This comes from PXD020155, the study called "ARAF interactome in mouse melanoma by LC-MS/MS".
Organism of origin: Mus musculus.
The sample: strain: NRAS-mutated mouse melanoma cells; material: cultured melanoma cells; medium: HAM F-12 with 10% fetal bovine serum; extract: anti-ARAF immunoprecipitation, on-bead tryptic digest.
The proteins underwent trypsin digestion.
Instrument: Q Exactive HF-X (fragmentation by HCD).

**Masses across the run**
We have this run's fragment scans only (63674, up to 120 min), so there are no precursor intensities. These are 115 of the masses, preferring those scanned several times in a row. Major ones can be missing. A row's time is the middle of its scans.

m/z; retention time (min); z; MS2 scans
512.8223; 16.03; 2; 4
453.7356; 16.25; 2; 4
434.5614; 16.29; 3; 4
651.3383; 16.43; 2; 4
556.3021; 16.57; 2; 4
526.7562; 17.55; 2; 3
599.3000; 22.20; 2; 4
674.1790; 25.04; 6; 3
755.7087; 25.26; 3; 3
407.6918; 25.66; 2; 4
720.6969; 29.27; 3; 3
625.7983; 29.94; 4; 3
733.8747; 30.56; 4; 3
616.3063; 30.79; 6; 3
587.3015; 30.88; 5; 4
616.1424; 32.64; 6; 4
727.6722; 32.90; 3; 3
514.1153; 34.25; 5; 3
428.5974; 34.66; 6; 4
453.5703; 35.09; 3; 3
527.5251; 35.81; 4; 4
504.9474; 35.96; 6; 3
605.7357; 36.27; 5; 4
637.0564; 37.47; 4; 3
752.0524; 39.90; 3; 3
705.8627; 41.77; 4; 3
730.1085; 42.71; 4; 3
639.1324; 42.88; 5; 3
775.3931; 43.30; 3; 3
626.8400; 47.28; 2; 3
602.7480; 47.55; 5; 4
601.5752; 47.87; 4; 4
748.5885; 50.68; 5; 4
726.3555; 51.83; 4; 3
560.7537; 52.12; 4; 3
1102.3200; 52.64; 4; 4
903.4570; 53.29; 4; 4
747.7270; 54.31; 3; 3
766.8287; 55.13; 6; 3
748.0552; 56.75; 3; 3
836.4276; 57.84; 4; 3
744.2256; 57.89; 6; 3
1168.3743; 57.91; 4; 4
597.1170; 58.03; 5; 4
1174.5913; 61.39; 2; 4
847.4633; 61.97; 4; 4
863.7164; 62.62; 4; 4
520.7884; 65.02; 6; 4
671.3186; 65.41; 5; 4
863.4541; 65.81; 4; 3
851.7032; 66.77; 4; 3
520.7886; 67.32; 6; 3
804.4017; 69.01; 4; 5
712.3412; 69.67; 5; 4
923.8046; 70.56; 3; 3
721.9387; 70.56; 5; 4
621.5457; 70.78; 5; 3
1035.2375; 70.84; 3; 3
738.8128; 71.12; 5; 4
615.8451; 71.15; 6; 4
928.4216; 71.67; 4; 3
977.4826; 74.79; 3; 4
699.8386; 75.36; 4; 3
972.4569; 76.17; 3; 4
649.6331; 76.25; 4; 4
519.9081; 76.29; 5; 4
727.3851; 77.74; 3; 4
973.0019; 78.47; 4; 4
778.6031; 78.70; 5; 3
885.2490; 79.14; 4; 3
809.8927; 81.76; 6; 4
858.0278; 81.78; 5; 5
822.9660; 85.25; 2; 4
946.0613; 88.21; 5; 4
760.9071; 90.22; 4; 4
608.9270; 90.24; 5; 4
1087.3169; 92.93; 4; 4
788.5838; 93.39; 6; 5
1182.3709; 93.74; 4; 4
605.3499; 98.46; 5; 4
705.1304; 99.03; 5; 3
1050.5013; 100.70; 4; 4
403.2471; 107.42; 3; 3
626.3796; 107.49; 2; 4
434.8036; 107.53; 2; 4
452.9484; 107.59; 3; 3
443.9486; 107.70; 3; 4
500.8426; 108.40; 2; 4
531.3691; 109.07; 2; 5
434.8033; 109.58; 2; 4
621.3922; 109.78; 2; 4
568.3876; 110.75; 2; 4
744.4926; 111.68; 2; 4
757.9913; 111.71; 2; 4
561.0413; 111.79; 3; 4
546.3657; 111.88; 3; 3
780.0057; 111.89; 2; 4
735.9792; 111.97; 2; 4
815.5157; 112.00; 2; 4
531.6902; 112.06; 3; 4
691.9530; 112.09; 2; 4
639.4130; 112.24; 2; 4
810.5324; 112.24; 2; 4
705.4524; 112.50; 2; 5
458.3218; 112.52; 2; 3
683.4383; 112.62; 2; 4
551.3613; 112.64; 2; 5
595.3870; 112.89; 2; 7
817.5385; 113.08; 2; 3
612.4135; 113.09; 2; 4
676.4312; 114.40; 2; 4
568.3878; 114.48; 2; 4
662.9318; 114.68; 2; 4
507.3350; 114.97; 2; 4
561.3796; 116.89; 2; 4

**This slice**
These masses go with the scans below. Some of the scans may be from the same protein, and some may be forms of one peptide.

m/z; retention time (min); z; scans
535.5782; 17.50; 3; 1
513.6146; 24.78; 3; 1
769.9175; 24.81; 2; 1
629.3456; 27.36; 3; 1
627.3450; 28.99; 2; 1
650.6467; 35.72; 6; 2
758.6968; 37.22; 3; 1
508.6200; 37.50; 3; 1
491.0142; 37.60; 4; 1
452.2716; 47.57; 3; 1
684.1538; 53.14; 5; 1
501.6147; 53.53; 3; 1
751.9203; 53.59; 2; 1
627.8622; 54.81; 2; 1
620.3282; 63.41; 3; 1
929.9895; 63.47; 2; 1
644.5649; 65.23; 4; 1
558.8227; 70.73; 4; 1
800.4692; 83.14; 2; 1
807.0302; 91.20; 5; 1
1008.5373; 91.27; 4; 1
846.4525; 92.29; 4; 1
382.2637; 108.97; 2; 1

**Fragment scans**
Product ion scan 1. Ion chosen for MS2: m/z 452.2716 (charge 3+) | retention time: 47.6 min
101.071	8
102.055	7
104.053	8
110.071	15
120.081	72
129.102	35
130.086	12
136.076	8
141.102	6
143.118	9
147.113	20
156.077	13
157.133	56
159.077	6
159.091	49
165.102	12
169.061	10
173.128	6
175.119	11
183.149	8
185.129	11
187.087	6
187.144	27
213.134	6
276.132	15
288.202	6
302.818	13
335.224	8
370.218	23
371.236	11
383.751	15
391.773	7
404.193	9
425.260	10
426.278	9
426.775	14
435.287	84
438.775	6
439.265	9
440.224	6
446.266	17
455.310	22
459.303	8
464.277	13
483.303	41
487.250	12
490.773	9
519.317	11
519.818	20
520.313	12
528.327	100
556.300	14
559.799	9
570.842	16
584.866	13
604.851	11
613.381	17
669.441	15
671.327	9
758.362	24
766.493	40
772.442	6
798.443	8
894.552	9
Rank 1: EGLWSLRRLPK
Estimated confidence: 99%
Runners-up: nothing close
From: E1A-binding protein p400 (Ep400, Q8CHI8)
Fragment assignments: 102.06 -> a1, 129.10 -> y1-H2O, 130.09 -> y1-NH3, 147.11 -> y1, 159.08 -> a2, 159.09 -> Imm-W, 169.06 -> b2-H2O, 335.22 -> y5++, 391.77 -> y6++, 426.28 -> y7-H2O++, 426.78 -> y7-NH3++, 435.29 -> y7++, 446.27 -> precursor-H2O+++, 490.77 -> b8-H2O++, 519.32 -> y8-H2O++, 519.82 -> y8-NH3++, 528.33 -> y8++, 584.87 -> y9++, 604.85 -> b10++, 613.38 -> y10++, 669.44 -> y5
Likely co-fragmented peptide: RVNILSDMHLR (3+, m/z 451.92): 175.12 -> y1, 288.20 -> y2, 370.22 -> b3, 425.26 -> y3, 483.30 -> b4, 556.30 -> y4, 671.33 -> y5, 758.36 -> y6, 798.44 -> b7

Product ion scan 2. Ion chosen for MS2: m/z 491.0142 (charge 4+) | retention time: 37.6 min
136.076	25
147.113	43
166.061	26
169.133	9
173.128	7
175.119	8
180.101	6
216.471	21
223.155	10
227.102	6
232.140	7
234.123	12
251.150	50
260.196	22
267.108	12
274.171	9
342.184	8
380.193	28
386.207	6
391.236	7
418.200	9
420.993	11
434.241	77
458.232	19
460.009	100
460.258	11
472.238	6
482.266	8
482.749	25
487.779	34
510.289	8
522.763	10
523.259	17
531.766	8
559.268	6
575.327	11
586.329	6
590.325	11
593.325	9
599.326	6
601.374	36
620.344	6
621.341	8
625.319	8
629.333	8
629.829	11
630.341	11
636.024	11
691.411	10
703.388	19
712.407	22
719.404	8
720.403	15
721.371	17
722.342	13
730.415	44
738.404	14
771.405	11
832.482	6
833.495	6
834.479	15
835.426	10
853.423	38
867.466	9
Rank 1: ASRLFQPVQYGQKPEGR
Estimated confidence: 90%
Runners-up: nothing close
From: E1A-binding protein p400 (Ep400, Q8CHI8)
Fragment assignments: 136.08 -> Imm-Y, 175.12 -> y1, 232.14 -> y2, 386.21 -> y7++, 458.23 -> y4, 522.76 -> y9-H2O++, 523.26 -> y9-NH3++, 531.77 -> y9++, 575.33 -> b5, 586.33 -> y5, 629.83 -> y11++, 703.39 -> b6, 771.41 -> y7
Likely co-fragmented peptide: IHEPIMLK (2+, m/z 490.78): 147.11 -> y1, 251.15 -> b2, 260.20 -> y2, 380.19 -> b3, 391.24 -> y3, 590.33 -> b5, 601.37 -> y5, 721.37 -> b6, 730.42 -> y6

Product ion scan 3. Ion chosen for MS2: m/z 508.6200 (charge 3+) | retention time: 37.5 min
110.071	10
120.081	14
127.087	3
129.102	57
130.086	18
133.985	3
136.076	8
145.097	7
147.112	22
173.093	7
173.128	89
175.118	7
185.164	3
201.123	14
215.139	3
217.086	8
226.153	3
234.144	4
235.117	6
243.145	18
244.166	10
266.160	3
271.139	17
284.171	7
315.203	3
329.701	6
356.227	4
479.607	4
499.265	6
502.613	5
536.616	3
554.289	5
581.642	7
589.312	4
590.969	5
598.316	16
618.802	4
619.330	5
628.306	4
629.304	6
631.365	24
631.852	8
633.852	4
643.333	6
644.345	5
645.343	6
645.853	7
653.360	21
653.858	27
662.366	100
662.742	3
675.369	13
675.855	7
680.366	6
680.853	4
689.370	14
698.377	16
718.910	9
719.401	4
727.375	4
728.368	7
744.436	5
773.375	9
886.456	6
Rank 1: SLGFRQGAVRFASK
Estimated confidence: 90%
Runners-up: nothing close
From: WD repeat-containing protein 11 (Wdr11, Q8K1X1)
Fragment assignments: 120.08 -> Imm-F, 129.10 -> y1-H2O, 130.09 -> y1-NH3, 147.11 -> y1, 173.13 -> a2, 201.12 -> b2, 234.14 -> y2, 479.61 -> y13+++, 502.61 -> precursor-H2O+++, 633.85 -> y11++, 645.85 -> b12++, 653.36 -> y12-H2O++, 653.86 -> y12-NH3++, 662.37 -> y12++, 680.37 -> b13-H2O++, 680.85 -> b13-NH3++, 689.37 -> b6, 718.91 -> y13++

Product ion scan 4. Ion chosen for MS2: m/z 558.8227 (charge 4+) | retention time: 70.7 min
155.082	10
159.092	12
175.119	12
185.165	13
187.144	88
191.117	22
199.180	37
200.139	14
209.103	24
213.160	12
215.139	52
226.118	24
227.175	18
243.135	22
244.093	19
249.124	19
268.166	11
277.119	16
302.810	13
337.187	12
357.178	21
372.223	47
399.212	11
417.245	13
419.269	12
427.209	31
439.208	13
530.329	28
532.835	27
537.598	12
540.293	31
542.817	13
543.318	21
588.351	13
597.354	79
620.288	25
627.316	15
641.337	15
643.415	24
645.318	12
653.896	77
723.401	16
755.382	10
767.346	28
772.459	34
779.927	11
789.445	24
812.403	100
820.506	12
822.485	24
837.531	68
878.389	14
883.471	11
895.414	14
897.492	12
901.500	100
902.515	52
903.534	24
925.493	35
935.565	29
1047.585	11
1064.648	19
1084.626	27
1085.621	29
Rank 1: unassigned
Several fragments fit a peptide of similar m/z: AFAHITGGGLLENIPRVLPQK (4+, m/z 558.57): 372.22 -> y3, 427.21 -> b4, 540.29 -> b5, 641.34 -> b6, 755.38 -> b8, 812.40 -> b9, 837.53 -> y7, 925.49 -> b10

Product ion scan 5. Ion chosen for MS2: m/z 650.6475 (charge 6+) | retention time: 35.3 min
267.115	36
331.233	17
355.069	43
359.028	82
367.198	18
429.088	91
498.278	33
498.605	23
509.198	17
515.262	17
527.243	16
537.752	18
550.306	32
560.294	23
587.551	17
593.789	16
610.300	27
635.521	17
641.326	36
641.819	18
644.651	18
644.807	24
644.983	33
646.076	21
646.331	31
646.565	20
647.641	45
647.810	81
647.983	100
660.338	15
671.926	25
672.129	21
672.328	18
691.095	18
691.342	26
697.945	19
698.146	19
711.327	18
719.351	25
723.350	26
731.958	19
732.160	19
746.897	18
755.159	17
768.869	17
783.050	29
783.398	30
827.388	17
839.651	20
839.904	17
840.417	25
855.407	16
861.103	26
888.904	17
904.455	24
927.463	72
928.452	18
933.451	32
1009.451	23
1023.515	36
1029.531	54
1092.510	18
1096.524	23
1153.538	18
Rank 1: unidentified

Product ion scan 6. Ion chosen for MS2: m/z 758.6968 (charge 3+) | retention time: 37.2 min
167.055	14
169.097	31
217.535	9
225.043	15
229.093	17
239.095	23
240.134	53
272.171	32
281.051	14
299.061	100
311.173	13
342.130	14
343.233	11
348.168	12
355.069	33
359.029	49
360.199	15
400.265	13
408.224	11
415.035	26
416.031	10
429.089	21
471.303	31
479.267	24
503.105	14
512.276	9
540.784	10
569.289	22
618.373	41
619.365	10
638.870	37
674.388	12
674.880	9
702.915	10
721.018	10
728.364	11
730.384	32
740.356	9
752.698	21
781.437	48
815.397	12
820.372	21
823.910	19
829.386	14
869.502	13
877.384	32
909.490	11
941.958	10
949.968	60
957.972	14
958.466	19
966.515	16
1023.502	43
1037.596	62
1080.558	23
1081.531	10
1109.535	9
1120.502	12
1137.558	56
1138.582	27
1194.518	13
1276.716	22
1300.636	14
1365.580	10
Rank 1: GGNFGGRSSGPYGGGGQYFAKPR
Estimated confidence: 99%
Runners-up: nothing close
From: Heterogeneous nuclear ribonucleoprotein A1 (Hnrnpa1, P49312)
Fragment assignments: 229.09 -> b3, 272.17 -> y2, 400.27 -> y3, 471.30 -> y4, 512.28 -> y9++, 540.78 -> y10++, 569.29 -> y11++, 618.37 -> y5, 752.70 -> precursor-H2O+++, 781.44 -> y6, 820.37 -> b9, 877.38 -> b10, 909.49 -> y7, 949.97 -> y19++, 966.52 -> y8, 1023.50 -> y20++, 1080.56 -> y10, 1137.56 -> y11, 1194.52 -> b13, 1300.64 -> y12, 1365.58 -> b16

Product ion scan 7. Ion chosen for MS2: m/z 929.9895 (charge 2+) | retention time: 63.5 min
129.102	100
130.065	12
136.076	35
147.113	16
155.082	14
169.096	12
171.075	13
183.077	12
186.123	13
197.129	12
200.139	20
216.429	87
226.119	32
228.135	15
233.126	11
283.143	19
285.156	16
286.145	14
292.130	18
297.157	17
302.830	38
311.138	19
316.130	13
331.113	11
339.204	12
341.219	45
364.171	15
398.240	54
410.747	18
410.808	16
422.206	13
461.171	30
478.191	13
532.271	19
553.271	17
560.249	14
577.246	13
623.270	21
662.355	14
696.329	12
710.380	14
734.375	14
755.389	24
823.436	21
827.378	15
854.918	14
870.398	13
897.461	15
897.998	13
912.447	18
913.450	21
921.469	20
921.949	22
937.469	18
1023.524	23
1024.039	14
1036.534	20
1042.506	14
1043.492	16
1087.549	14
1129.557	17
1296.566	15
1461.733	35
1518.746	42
Rank 1: YFELEVRVPQAEGPPK
Estimated confidence: 90%
Runners-up: nothing close
From: Protein scribble homolog (Scrib, Q80U72)
Fragment assignments: 129.10 -> y1-H2O, 136.08 -> Imm-Y, 147.11 -> y1, 283.14 -> a2, 297.16 -> internal PQA, 311.14 -> b2, 341.22 -> y3, 398.24 -> y4, 553.27 -> b4, 823.44 -> y8, 921.47 -> precursor-NH3++, 937.47 -> b7, 1036.53 -> b8, 1461.73 -> b12, 1518.75 -> b13

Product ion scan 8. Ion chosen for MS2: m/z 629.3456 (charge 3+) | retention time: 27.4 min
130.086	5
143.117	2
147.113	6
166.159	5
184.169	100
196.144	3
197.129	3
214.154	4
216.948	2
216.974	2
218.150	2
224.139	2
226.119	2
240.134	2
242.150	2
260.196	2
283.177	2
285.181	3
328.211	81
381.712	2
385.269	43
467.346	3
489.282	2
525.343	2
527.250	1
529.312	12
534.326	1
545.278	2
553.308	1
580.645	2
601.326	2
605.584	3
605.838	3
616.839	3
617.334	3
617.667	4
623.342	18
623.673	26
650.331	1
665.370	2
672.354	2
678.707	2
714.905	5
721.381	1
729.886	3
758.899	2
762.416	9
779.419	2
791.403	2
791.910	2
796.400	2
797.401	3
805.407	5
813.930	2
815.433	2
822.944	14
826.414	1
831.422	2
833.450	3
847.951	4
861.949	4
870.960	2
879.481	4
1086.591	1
Rank 1: QLSEPVERHREPPALK
Estimated confidence: 99%
Runners-up: nothing close
From: La-related protein 4B (Larp4b, Q6A0A2)
Fragment assignments: 130.09 -> y1-NH3, 147.11 -> y1, 214.15 -> a2, 224.14 -> b2-H2O, 242.15 -> b2, 260.20 -> y2, 525.34 -> y5, 616.84 -> b10++, 623.34 -> precursor-H2O+++, 623.67 -> precursor-NH3+++, 672.35 -> b11-H2O++, 714.91 -> y12++, 729.89 -> b12++, 779.42 -> y13++, 805.41 -> b14-NH3++, 813.93 -> b14++, 822.94 -> y14++, 861.95 -> b15-NH3++, 870.96 -> y15-NH3++, 879.48 -> y15++

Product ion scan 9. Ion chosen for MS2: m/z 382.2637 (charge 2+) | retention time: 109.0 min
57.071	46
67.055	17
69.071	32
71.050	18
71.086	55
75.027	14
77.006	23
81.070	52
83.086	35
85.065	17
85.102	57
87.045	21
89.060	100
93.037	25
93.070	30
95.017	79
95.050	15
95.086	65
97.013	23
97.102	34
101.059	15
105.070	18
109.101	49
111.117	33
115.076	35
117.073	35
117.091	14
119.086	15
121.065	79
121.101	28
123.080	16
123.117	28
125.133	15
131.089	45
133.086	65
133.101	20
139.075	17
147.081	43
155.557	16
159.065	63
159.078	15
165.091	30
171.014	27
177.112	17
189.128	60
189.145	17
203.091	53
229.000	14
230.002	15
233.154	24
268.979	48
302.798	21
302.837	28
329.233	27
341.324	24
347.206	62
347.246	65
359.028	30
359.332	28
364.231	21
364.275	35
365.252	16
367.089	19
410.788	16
Rank 1: unassigned

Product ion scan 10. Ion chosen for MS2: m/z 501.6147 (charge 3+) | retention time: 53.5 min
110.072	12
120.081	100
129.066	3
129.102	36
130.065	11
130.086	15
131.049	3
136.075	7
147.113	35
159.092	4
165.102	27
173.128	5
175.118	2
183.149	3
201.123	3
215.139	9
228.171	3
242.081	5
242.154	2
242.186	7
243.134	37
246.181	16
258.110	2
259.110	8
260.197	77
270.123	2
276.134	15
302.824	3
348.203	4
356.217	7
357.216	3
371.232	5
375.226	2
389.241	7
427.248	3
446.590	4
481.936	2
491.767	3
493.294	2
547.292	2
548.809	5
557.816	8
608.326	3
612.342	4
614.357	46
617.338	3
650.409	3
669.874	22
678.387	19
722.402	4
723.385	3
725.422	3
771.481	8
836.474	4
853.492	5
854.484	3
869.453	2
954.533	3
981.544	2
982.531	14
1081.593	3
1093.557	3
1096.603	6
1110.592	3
Rank 1: FQLERVNLQEVK
Estimated confidence: 99%
Runners-up: nothing close
From: WD repeat-containing protein 11 (Wdr11, Q8K1X1)
Fragment assignments: 120.08 -> Imm-F, 129.10 -> y1-H2O, 130.09 -> y1-NH3, 147.11 -> y1, 215.14 -> internal LE-CO, 228.17 -> y2-H2O, 243.13 -> internal LE, 246.18 -> y2, 258.11 -> internal QE, 259.11 -> b2-NH3, 276.13 -> b2, 357.22 -> y3-H2O, 375.23 -> y3, 493.29 -> y8++, 548.81 -> y9-H2O++, 557.82 -> y9++, 614.36 -> y10++, 678.39 -> y11++, 1096.60 -> y9-H2O

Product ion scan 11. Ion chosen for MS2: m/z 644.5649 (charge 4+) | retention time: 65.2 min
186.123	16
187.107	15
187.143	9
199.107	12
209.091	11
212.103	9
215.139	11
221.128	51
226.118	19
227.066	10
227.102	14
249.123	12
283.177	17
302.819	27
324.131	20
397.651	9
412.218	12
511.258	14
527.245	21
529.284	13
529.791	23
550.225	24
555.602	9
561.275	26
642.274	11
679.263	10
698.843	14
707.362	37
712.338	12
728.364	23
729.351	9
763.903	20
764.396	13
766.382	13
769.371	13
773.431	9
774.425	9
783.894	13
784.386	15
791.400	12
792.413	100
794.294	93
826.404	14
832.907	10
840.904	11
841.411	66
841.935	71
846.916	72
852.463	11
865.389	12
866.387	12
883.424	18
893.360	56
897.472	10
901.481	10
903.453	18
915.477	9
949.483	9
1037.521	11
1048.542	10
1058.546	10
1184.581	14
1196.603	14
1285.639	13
Rank 1: HGEPEEDVVGLQTFQERLNSYK
Estimated confidence: 99%
Runners-up: nothing close
From: Nuclear pore complex protein Nup155 (Nup155, Q99P88)
Fragment assignments: 199.11 -> y3++, 324.13 -> b3, 397.65 -> b7++, 511.26 -> y4, 550.23 -> b5, 561.28 -> internal FQER, 679.26 -> b6, 698.84 -> y11-NH3++, 707.36 -> y11++, 763.90 -> y12++, 783.89 -> y13-NH3++, 792.41 -> y13++, 794.29 -> b7, 841.94 -> y14++, 893.36 -> b8, 1037.52 -> y8, 1285.64 -> y10

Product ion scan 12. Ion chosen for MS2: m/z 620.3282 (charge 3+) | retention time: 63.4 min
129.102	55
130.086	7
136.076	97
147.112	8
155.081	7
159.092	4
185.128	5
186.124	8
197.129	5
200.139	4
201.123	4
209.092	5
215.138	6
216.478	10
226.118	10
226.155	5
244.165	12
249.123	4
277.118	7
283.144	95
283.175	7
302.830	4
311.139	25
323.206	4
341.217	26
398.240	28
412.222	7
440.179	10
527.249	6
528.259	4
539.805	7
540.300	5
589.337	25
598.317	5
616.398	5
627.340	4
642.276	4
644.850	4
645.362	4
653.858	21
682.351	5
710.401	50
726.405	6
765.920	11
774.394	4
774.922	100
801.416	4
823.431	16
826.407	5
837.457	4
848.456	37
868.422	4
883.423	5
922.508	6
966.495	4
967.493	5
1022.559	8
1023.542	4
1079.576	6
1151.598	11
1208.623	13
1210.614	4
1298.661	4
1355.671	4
The same neutral mass as scan 7, at another charge and at about the same time. The peaks in common include that scan's b2, y1, y3, y4 and y8.
Rank 1: YFELEVRVPQAEGPPK
Estimated confidence: 99%
Runners-up: nothing close
From: Protein scribble homolog (Scrib, Q80U72)
Fragment assignments: 129.10 -> y1-H2O, 130.09 -> y1-NH3, 136.08 -> Imm-Y, 147.11 -> y1, 155.08 -> internal GP, 197.13 -> internal VP, 226.12 -> internal PQ, 226.16 -> y2-H2O, 244.17 -> y2, 249.12 -> internal FE-CO, 277.12 -> internal FE, 283.14 -> a2, 311.14 -> b2, 323.21 -> y3-H2O, 341.22 -> y3, 398.24 -> y4, 412.22 -> y8++, 440.18 -> b3, 539.81 -> y10++, 589.34 -> y11++, 598.32 -> y6, 644.85 -> y12-H2O++, 653.86 -> y12++, 710.40 -> y13++, 765.92 -> y14-H2O++, 774.92 -> y14++, 823.43 -> y8, 848.46 -> y15++

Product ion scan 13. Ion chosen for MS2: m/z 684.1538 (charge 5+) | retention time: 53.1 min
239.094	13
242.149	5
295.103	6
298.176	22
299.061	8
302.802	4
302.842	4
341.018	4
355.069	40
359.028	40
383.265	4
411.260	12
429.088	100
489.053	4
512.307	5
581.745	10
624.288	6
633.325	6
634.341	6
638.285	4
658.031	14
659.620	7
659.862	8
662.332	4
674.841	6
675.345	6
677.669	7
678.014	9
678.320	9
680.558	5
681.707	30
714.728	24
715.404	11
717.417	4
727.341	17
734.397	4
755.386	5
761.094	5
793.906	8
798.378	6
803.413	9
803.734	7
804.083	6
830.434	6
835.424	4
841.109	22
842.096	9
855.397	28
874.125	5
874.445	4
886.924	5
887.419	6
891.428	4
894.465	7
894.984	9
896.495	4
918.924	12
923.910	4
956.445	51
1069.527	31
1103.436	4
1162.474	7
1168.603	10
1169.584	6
Rank 1: unidentified

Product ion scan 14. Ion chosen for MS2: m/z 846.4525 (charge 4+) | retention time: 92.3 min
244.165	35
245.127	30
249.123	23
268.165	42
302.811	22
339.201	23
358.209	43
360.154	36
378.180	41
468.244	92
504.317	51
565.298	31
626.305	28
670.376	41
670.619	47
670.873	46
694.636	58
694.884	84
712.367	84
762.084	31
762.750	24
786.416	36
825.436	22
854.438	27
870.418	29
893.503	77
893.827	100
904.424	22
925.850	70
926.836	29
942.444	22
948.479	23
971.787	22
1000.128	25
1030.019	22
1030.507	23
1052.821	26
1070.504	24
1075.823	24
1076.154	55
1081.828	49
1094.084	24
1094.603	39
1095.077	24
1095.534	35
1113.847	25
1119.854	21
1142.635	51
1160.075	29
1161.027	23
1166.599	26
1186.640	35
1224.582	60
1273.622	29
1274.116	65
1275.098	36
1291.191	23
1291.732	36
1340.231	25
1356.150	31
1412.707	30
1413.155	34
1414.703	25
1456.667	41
Rank 1: FTFPDPPPLSPPVLGLHGVTFGYEGQKPLFK
Estimated confidence: 90%
Runners-up: nothing close
From: ATP-binding cassette sub-family F member 1 (Abcf1, Q6P542)
Fragment assignments: 249.12 -> b2, 378.18 -> b3-H2O, 504.32 -> y4, 762.08 -> y21+++, 854.44 -> y15++, 893.50 -> y25+++, 925.85 -> y26+++, 1094.08 -> y20++, 1142.64 -> y21++, 1166.60 -> y10, 1291.19 -> y24++

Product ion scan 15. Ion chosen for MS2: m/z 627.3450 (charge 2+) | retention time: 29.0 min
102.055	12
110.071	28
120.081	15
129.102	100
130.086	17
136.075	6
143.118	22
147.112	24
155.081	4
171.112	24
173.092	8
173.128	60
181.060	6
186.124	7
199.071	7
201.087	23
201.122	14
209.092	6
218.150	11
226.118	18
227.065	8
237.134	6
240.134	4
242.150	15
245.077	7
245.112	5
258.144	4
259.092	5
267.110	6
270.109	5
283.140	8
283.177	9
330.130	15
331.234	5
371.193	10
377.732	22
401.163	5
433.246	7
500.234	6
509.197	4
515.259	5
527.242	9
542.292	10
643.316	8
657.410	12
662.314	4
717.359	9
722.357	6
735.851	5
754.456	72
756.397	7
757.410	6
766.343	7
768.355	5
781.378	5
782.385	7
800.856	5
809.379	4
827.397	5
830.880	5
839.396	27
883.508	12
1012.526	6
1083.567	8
Rank 1: AVAEEPPGLRSK
Estimated confidence: 99%
Runners-up: nothing close
From: ATP-binding cassette sub-family F member 1 (Abcf1, Q6P542)
Fragment assignments: 102.06 -> Imm-E, 129.10 -> y1-H2O, 130.09 -> y1-NH3, 143.12 -> a2, 147.11 -> y1, 171.11 -> b2, 242.15 -> b3, 330.13 -> internal AEE, 371.19 -> b4, 377.73 -> y7++, 433.25 -> y8-H2O++, 500.23 -> b5, 542.29 -> y10++, 657.41 -> y6, 754.46 -> y7, 883.51 -> y8, 1083.57 -> y10

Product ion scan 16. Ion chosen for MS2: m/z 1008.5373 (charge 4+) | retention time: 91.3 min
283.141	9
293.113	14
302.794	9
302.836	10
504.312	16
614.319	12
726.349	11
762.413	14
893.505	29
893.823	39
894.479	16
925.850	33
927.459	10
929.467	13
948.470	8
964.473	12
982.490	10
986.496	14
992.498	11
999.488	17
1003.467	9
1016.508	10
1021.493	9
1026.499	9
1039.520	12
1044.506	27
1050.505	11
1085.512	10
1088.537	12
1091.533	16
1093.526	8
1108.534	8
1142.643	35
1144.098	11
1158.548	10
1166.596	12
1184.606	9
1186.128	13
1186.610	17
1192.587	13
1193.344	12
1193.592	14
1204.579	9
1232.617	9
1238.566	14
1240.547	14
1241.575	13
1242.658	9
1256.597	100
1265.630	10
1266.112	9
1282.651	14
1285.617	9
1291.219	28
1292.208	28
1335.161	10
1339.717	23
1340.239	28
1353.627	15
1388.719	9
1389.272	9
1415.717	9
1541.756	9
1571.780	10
Relative to scan 14, the neutral mass is about 648.34 Da heavier. The peaks in common include that scan's y4, y21++, y24++, y25+++ and y26+++.
Rank 1: EYTVRFTFPDPPPLSPPVLGLHGVTFGYEGQKPLFK
Estimated confidence: 60%
Runners-up: another sequence or form 40%
From: ATP-binding cassette sub-family F member 1 (Abcf1, Q6P542), if the peptide is right
Fragment assignments: 293.11 -> b2, 504.31 -> y4, 893.51 -> y25+++, 925.85 -> y26+++, 1026.50 -> b8-H2O, 1044.51 -> b8, 1142.64 -> y21++, 1186.13 -> y22++, 1238.57 -> b10-H2O, 1256.60 -> b10, 1291.22 -> y24++, 1339.72 -> y25++, 1353.63 -> b11

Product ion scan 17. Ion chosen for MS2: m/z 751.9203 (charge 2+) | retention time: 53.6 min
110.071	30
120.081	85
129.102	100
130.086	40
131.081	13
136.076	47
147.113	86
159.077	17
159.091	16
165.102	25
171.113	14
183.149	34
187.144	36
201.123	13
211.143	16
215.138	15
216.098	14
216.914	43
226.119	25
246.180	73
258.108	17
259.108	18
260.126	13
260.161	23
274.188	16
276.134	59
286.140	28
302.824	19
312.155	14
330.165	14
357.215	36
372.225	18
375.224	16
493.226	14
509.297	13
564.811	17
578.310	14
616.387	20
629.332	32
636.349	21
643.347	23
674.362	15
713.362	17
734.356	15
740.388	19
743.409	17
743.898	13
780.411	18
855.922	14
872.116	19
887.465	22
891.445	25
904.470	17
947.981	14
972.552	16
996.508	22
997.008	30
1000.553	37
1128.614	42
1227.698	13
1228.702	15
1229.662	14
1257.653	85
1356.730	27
The same neutral mass as scan 10, in a different charge state and at about the same time. Recurring here: scan 10's b2, y1, y2 and y3.
Rank 1: FQLERVNLQEVK
Estimated confidence: 99%
Runners-up: nothing close
From: WD repeat-containing protein 11 (Wdr11, Q8K1X1)
Fragment assignments: 120.08 -> Imm-F, 129.10 -> y1-H2O, 130.09 -> y1-NH3, 147.11 -> y1, 246.18 -> y2, 258.11 -> internal QE, 259.11 -> b2-NH3, 276.13 -> b2, 357.22 -> y3-H2O, 375.22 -> y3, 564.81 -> b9++, 629.33 -> b10++, 674.36 -> b5, 743.41 -> precursor-NH3++, 887.47 -> b7, 1000.55 -> b8, 1128.61 -> b9, 1227.70 -> y10, 1228.70 -> y10 isotope, 1229.66 -> a10, 1257.65 -> b10, 1356.73 -> b11

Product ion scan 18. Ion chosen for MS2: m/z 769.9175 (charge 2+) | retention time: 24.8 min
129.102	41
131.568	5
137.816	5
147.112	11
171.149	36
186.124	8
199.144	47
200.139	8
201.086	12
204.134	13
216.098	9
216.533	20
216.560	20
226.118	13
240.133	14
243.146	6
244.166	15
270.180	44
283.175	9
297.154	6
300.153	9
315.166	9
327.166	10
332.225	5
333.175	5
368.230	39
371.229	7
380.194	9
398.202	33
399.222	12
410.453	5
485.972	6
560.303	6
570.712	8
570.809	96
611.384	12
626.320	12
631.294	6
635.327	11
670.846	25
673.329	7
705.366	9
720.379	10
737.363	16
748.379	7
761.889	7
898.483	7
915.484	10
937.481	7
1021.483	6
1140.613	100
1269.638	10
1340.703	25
Rank 1: VVAEPQAQRVQEGK
Estimated confidence: 99%
Runners-up: nothing close
From: La-related protein 4B (Larp4b, Q6A0A2)
Fragment assignments: 129.10 -> y1-H2O, 147.11 -> y1, 171.15 -> a2, 186.12 -> y2-H2O, 199.14 -> b2, 201.09 -> internal AE, 204.13 -> y2, 226.12 -> internal PQ, 270.18 -> b3, 297.15 -> internal PQA, 300.15 -> internal VAE, 315.17 -> y3-H2O, 333.18 -> y3, 371.23 -> a4, 399.22 -> b4, 560.30 -> y5, 570.81 -> y10++, 626.32 -> y11-H2O++, 635.33 -> y11++, 670.85 -> y12++, 720.38 -> y13++, 898.48 -> y8-NH3, 915.48 -> y8, 1140.61 -> y10, 1269.64 -> y11, 1340.70 -> y12

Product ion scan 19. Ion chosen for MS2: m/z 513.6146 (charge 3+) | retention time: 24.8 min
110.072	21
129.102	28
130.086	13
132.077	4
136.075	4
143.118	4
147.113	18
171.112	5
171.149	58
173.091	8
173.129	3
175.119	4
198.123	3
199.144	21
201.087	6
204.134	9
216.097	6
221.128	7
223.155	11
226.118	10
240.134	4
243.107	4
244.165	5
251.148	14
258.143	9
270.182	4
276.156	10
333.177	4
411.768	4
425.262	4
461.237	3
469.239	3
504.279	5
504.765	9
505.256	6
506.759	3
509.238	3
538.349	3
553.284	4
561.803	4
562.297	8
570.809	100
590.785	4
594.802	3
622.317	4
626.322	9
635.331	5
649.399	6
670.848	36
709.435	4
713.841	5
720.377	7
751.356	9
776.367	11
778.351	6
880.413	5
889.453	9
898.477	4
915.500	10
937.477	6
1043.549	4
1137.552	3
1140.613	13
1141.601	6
The same neutral mass as scan 18, at another charge and at about the same time. The peaks in common include scan 18's y2, y3, y8, y10, y10++, y11++, y12++ and y13++.
Rank 1: VVAEPQAQRVQEGK
Estimated confidence: 99%
Runners-up: nothing close
From: La-related protein 4B (Larp4b, Q6A0A2)
Fragment assignments: 129.10 -> y1-H2O, 130.09 -> y1-NH3, 143.12 -> internal VA-CO, 147.11 -> y1, 171.11 -> internal VA, 171.15 -> a2, 173.09 -> internal AE-CO, 198.12 -> internal PQ-CO, 199.14 -> b2, 201.09 -> internal AE, 204.13 -> y2, 226.12 -> internal PQ, 270.18 -> b3, 333.18 -> y3, 461.24 -> y4, 561.80 -> y10-H2O++, 562.30 -> y10-NH3++, 570.81 -> y10++, 626.32 -> y11-H2O++, 635.33 -> y11++, 670.85 -> y12++, 720.38 -> y13++, 898.48 -> y8-NH3, 915.50 -> y8, 1043.55 -> y9, 1140.61 -> y10
Likely co-fragmented peptide: HLEELEEK (2+, m/z 513.76): 251.15 -> b2, 276.16 -> y2, 509.24 -> b4, 622.32 -> b5, 751.36 -> b6, 776.37 -> y6, 889.45 -> y7

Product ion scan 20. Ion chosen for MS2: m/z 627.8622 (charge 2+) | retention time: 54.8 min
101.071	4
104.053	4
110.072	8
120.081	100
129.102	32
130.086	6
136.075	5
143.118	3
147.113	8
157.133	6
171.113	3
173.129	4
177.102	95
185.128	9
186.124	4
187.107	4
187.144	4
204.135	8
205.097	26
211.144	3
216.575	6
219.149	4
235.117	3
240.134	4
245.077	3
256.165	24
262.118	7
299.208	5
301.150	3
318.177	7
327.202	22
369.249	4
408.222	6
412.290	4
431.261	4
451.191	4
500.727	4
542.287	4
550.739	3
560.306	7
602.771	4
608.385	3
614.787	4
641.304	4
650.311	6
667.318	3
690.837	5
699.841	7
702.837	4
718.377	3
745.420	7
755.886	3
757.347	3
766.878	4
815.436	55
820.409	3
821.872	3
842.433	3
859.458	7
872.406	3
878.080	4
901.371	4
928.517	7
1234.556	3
Rank 1: ALAALPSAGSLQR
Estimated confidence: 99%
Runners-up: nothing close
From: Protein scribble homolog (Scrib, Q80U72)
Fragment assignments: 101.07 -> Imm-Q, 157.13 -> a2, 185.13 -> b2, 256.17 -> b3, 299.21 -> a4, 327.20 -> b4, 369.25 -> internal LAAL, 408.22 -> y8++, 718.38 -> y7, 815.44 -> y8, 928.52 -> y9

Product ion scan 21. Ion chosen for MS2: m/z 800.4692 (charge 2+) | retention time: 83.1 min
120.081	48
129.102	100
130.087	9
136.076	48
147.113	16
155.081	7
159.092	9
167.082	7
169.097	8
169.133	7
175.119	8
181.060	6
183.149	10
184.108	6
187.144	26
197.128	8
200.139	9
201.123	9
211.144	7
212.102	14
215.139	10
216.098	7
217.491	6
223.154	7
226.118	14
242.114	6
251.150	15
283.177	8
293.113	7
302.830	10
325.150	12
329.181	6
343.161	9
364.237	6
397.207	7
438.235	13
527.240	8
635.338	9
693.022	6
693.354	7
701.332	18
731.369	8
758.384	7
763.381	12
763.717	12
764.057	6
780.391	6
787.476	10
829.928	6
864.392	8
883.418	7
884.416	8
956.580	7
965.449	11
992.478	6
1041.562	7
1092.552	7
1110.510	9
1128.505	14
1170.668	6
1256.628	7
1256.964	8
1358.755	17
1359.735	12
Rank 1: KLSTDVDLIVEVLR
Estimated confidence: 90%
Runners-up: nothing close
From: La-related protein 4B (Larp4b, Q6A0A2)
Fragment assignments: 175.12 -> y1, 956.58 -> y8, 1170.67 -> y10, 1358.76 -> y12

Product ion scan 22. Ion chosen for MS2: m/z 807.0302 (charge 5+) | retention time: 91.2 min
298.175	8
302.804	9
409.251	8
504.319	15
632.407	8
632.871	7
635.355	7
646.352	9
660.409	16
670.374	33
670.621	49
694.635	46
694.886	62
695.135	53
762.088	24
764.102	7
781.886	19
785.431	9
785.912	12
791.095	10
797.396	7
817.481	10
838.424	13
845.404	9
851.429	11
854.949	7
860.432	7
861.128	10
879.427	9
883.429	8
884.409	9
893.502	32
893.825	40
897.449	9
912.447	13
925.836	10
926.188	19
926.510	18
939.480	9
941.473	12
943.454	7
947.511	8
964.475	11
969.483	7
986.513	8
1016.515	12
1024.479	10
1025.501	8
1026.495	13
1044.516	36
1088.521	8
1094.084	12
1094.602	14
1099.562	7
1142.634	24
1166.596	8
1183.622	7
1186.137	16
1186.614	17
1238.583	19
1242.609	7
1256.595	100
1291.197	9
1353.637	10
Against scan 14, the neutral mass is about 648.33 Da heavier. The peaks in common include scan 14's y4, y10, y20++, y21++, y21+++, y24++, y25+++ and y26+++. Shifted by that mass: scan 14's b2 to 897.45 (b7 here).
Rank 1: EYTVRFTFPDPPPLSPPVLGLHGVTFGYEGQKPLFK
Estimated confidence: 90%
Runners-up: nothing close
From: ATP-binding cassette sub-family F member 1 (Abcf1, Q6P542)
Fragment assignments: 298.18 -> internal PLS, 409.25 -> y7++, 504.32 -> y4, 632.41 -> y5, 762.09 -> y21+++, 785.91 -> y14++, 791.10 -> y22+++, 817.48 -> y7, 861.13 -> y24+++, 879.43 -> b7-H2O, 893.50 -> y25+++, 897.45 -> b7, 925.84 -> y26+++, 939.48 -> y17++, 1016.52 -> a8, 1026.50 -> b8-H2O, 1044.52 -> b8, 1094.08 -> y20++, 1142.63 -> y21++, 1166.60 -> y10, 1186.14 -> y22++, 1238.58 -> b10-H2O, 1256.60 -> b10, 1291.20 -> y24++, 1353.64 -> b11

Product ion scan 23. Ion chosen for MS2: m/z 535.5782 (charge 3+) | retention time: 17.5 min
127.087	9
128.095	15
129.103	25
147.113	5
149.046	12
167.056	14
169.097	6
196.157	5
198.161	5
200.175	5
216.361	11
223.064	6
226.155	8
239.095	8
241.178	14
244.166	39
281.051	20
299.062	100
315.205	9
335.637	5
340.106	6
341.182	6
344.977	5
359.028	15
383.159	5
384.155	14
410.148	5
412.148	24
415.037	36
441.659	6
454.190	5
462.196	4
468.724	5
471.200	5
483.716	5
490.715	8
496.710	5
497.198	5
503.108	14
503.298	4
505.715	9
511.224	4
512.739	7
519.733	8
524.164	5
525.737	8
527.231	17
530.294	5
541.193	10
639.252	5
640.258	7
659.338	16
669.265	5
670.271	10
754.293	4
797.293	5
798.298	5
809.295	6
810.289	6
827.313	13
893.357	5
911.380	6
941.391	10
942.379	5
Rank 1: unassigned

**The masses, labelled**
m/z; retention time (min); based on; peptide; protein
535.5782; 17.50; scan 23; no label; -
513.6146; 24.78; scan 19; VVAEPQAQRVQEGK; Larp4b
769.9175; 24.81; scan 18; VVAEPQAQRVQEGK; Larp4b
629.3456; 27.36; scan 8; QLSEPVERHREPPALK; Larp4b
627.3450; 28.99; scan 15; AVAEEPPGLRSK; Abcf1
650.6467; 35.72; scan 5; no label; -
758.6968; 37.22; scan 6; GGNFGGRSSGPYGGGGQYFAKPR; Hnrnpa1
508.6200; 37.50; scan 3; SLGFRQGAVRFASK; Wdr11
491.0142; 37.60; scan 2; ASRLFQPVQYGQKPEGR; Ep400
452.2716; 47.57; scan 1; EGLWSLRRLPK; Ep400
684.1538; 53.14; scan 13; no label; -
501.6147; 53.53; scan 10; FQLERVNLQEVK; Wdr11
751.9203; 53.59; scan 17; FQLERVNLQEVK; Wdr11
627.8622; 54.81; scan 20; ALAALPSAGSLQR; Scrib
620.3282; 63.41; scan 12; YFELEVRVPQAEGPPK; Scrib
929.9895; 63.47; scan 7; YFELEVRVPQAEGPPK; Scrib
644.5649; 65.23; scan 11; HGEPEEDVVGLQTFQERLNSYK; Nup155
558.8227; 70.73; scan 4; no label; -
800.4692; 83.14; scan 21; KLSTDVDLIVEVLR; Larp4b
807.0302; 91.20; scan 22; EYTVRFTFPDPPPLSPPVLGLHGVTFGYEGQKPLFK; Abcf1
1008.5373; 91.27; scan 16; EYTVRFTFPDPPPLSPPVLGLHGVTFGYEGQKPLFK (uncertain); Abcf1, if the peptide is right
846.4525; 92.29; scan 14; FTFPDPPPLSPPVLGLHGVTFGYEGQKPLFK; Abcf1
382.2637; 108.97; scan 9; no label; -

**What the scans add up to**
- Scans 1 and 2: 2 peptides of E1A-binding protein p400 (Ep400, Q8CHI8). These scans cover residues 790-800 and 1459-1475 of its 3072 residues.
- Scans 3, 10 and 17: 2 peptides of WD repeat-containing protein 11 (Wdr11, Q8K1X1). These scans cover residues 978-989 and 1188-1201 of its 1223 residues.
- Scans 7, 12 and 20: 2 peptides of Protein scribble homolog (Scrib, Q80U72). These scans cover residues 1256-1268 and 1371-1386 of its 1665 residues.
- Scans 8, 18, 19 and 21: 3 peptides of La-related protein 4B (Larp4b, Q6A0A2). These scans cover residues 9-22, 204-217 and 688-703 of its 741 residues.
- Scans 14, 15 and 22: 3 peptides of ATP-binding cassette sub-family F member 1 (Abcf1, Q6P542). These scans cover residues 163-174 and 599-634 of its 837 residues. Scan 16 may belong here too.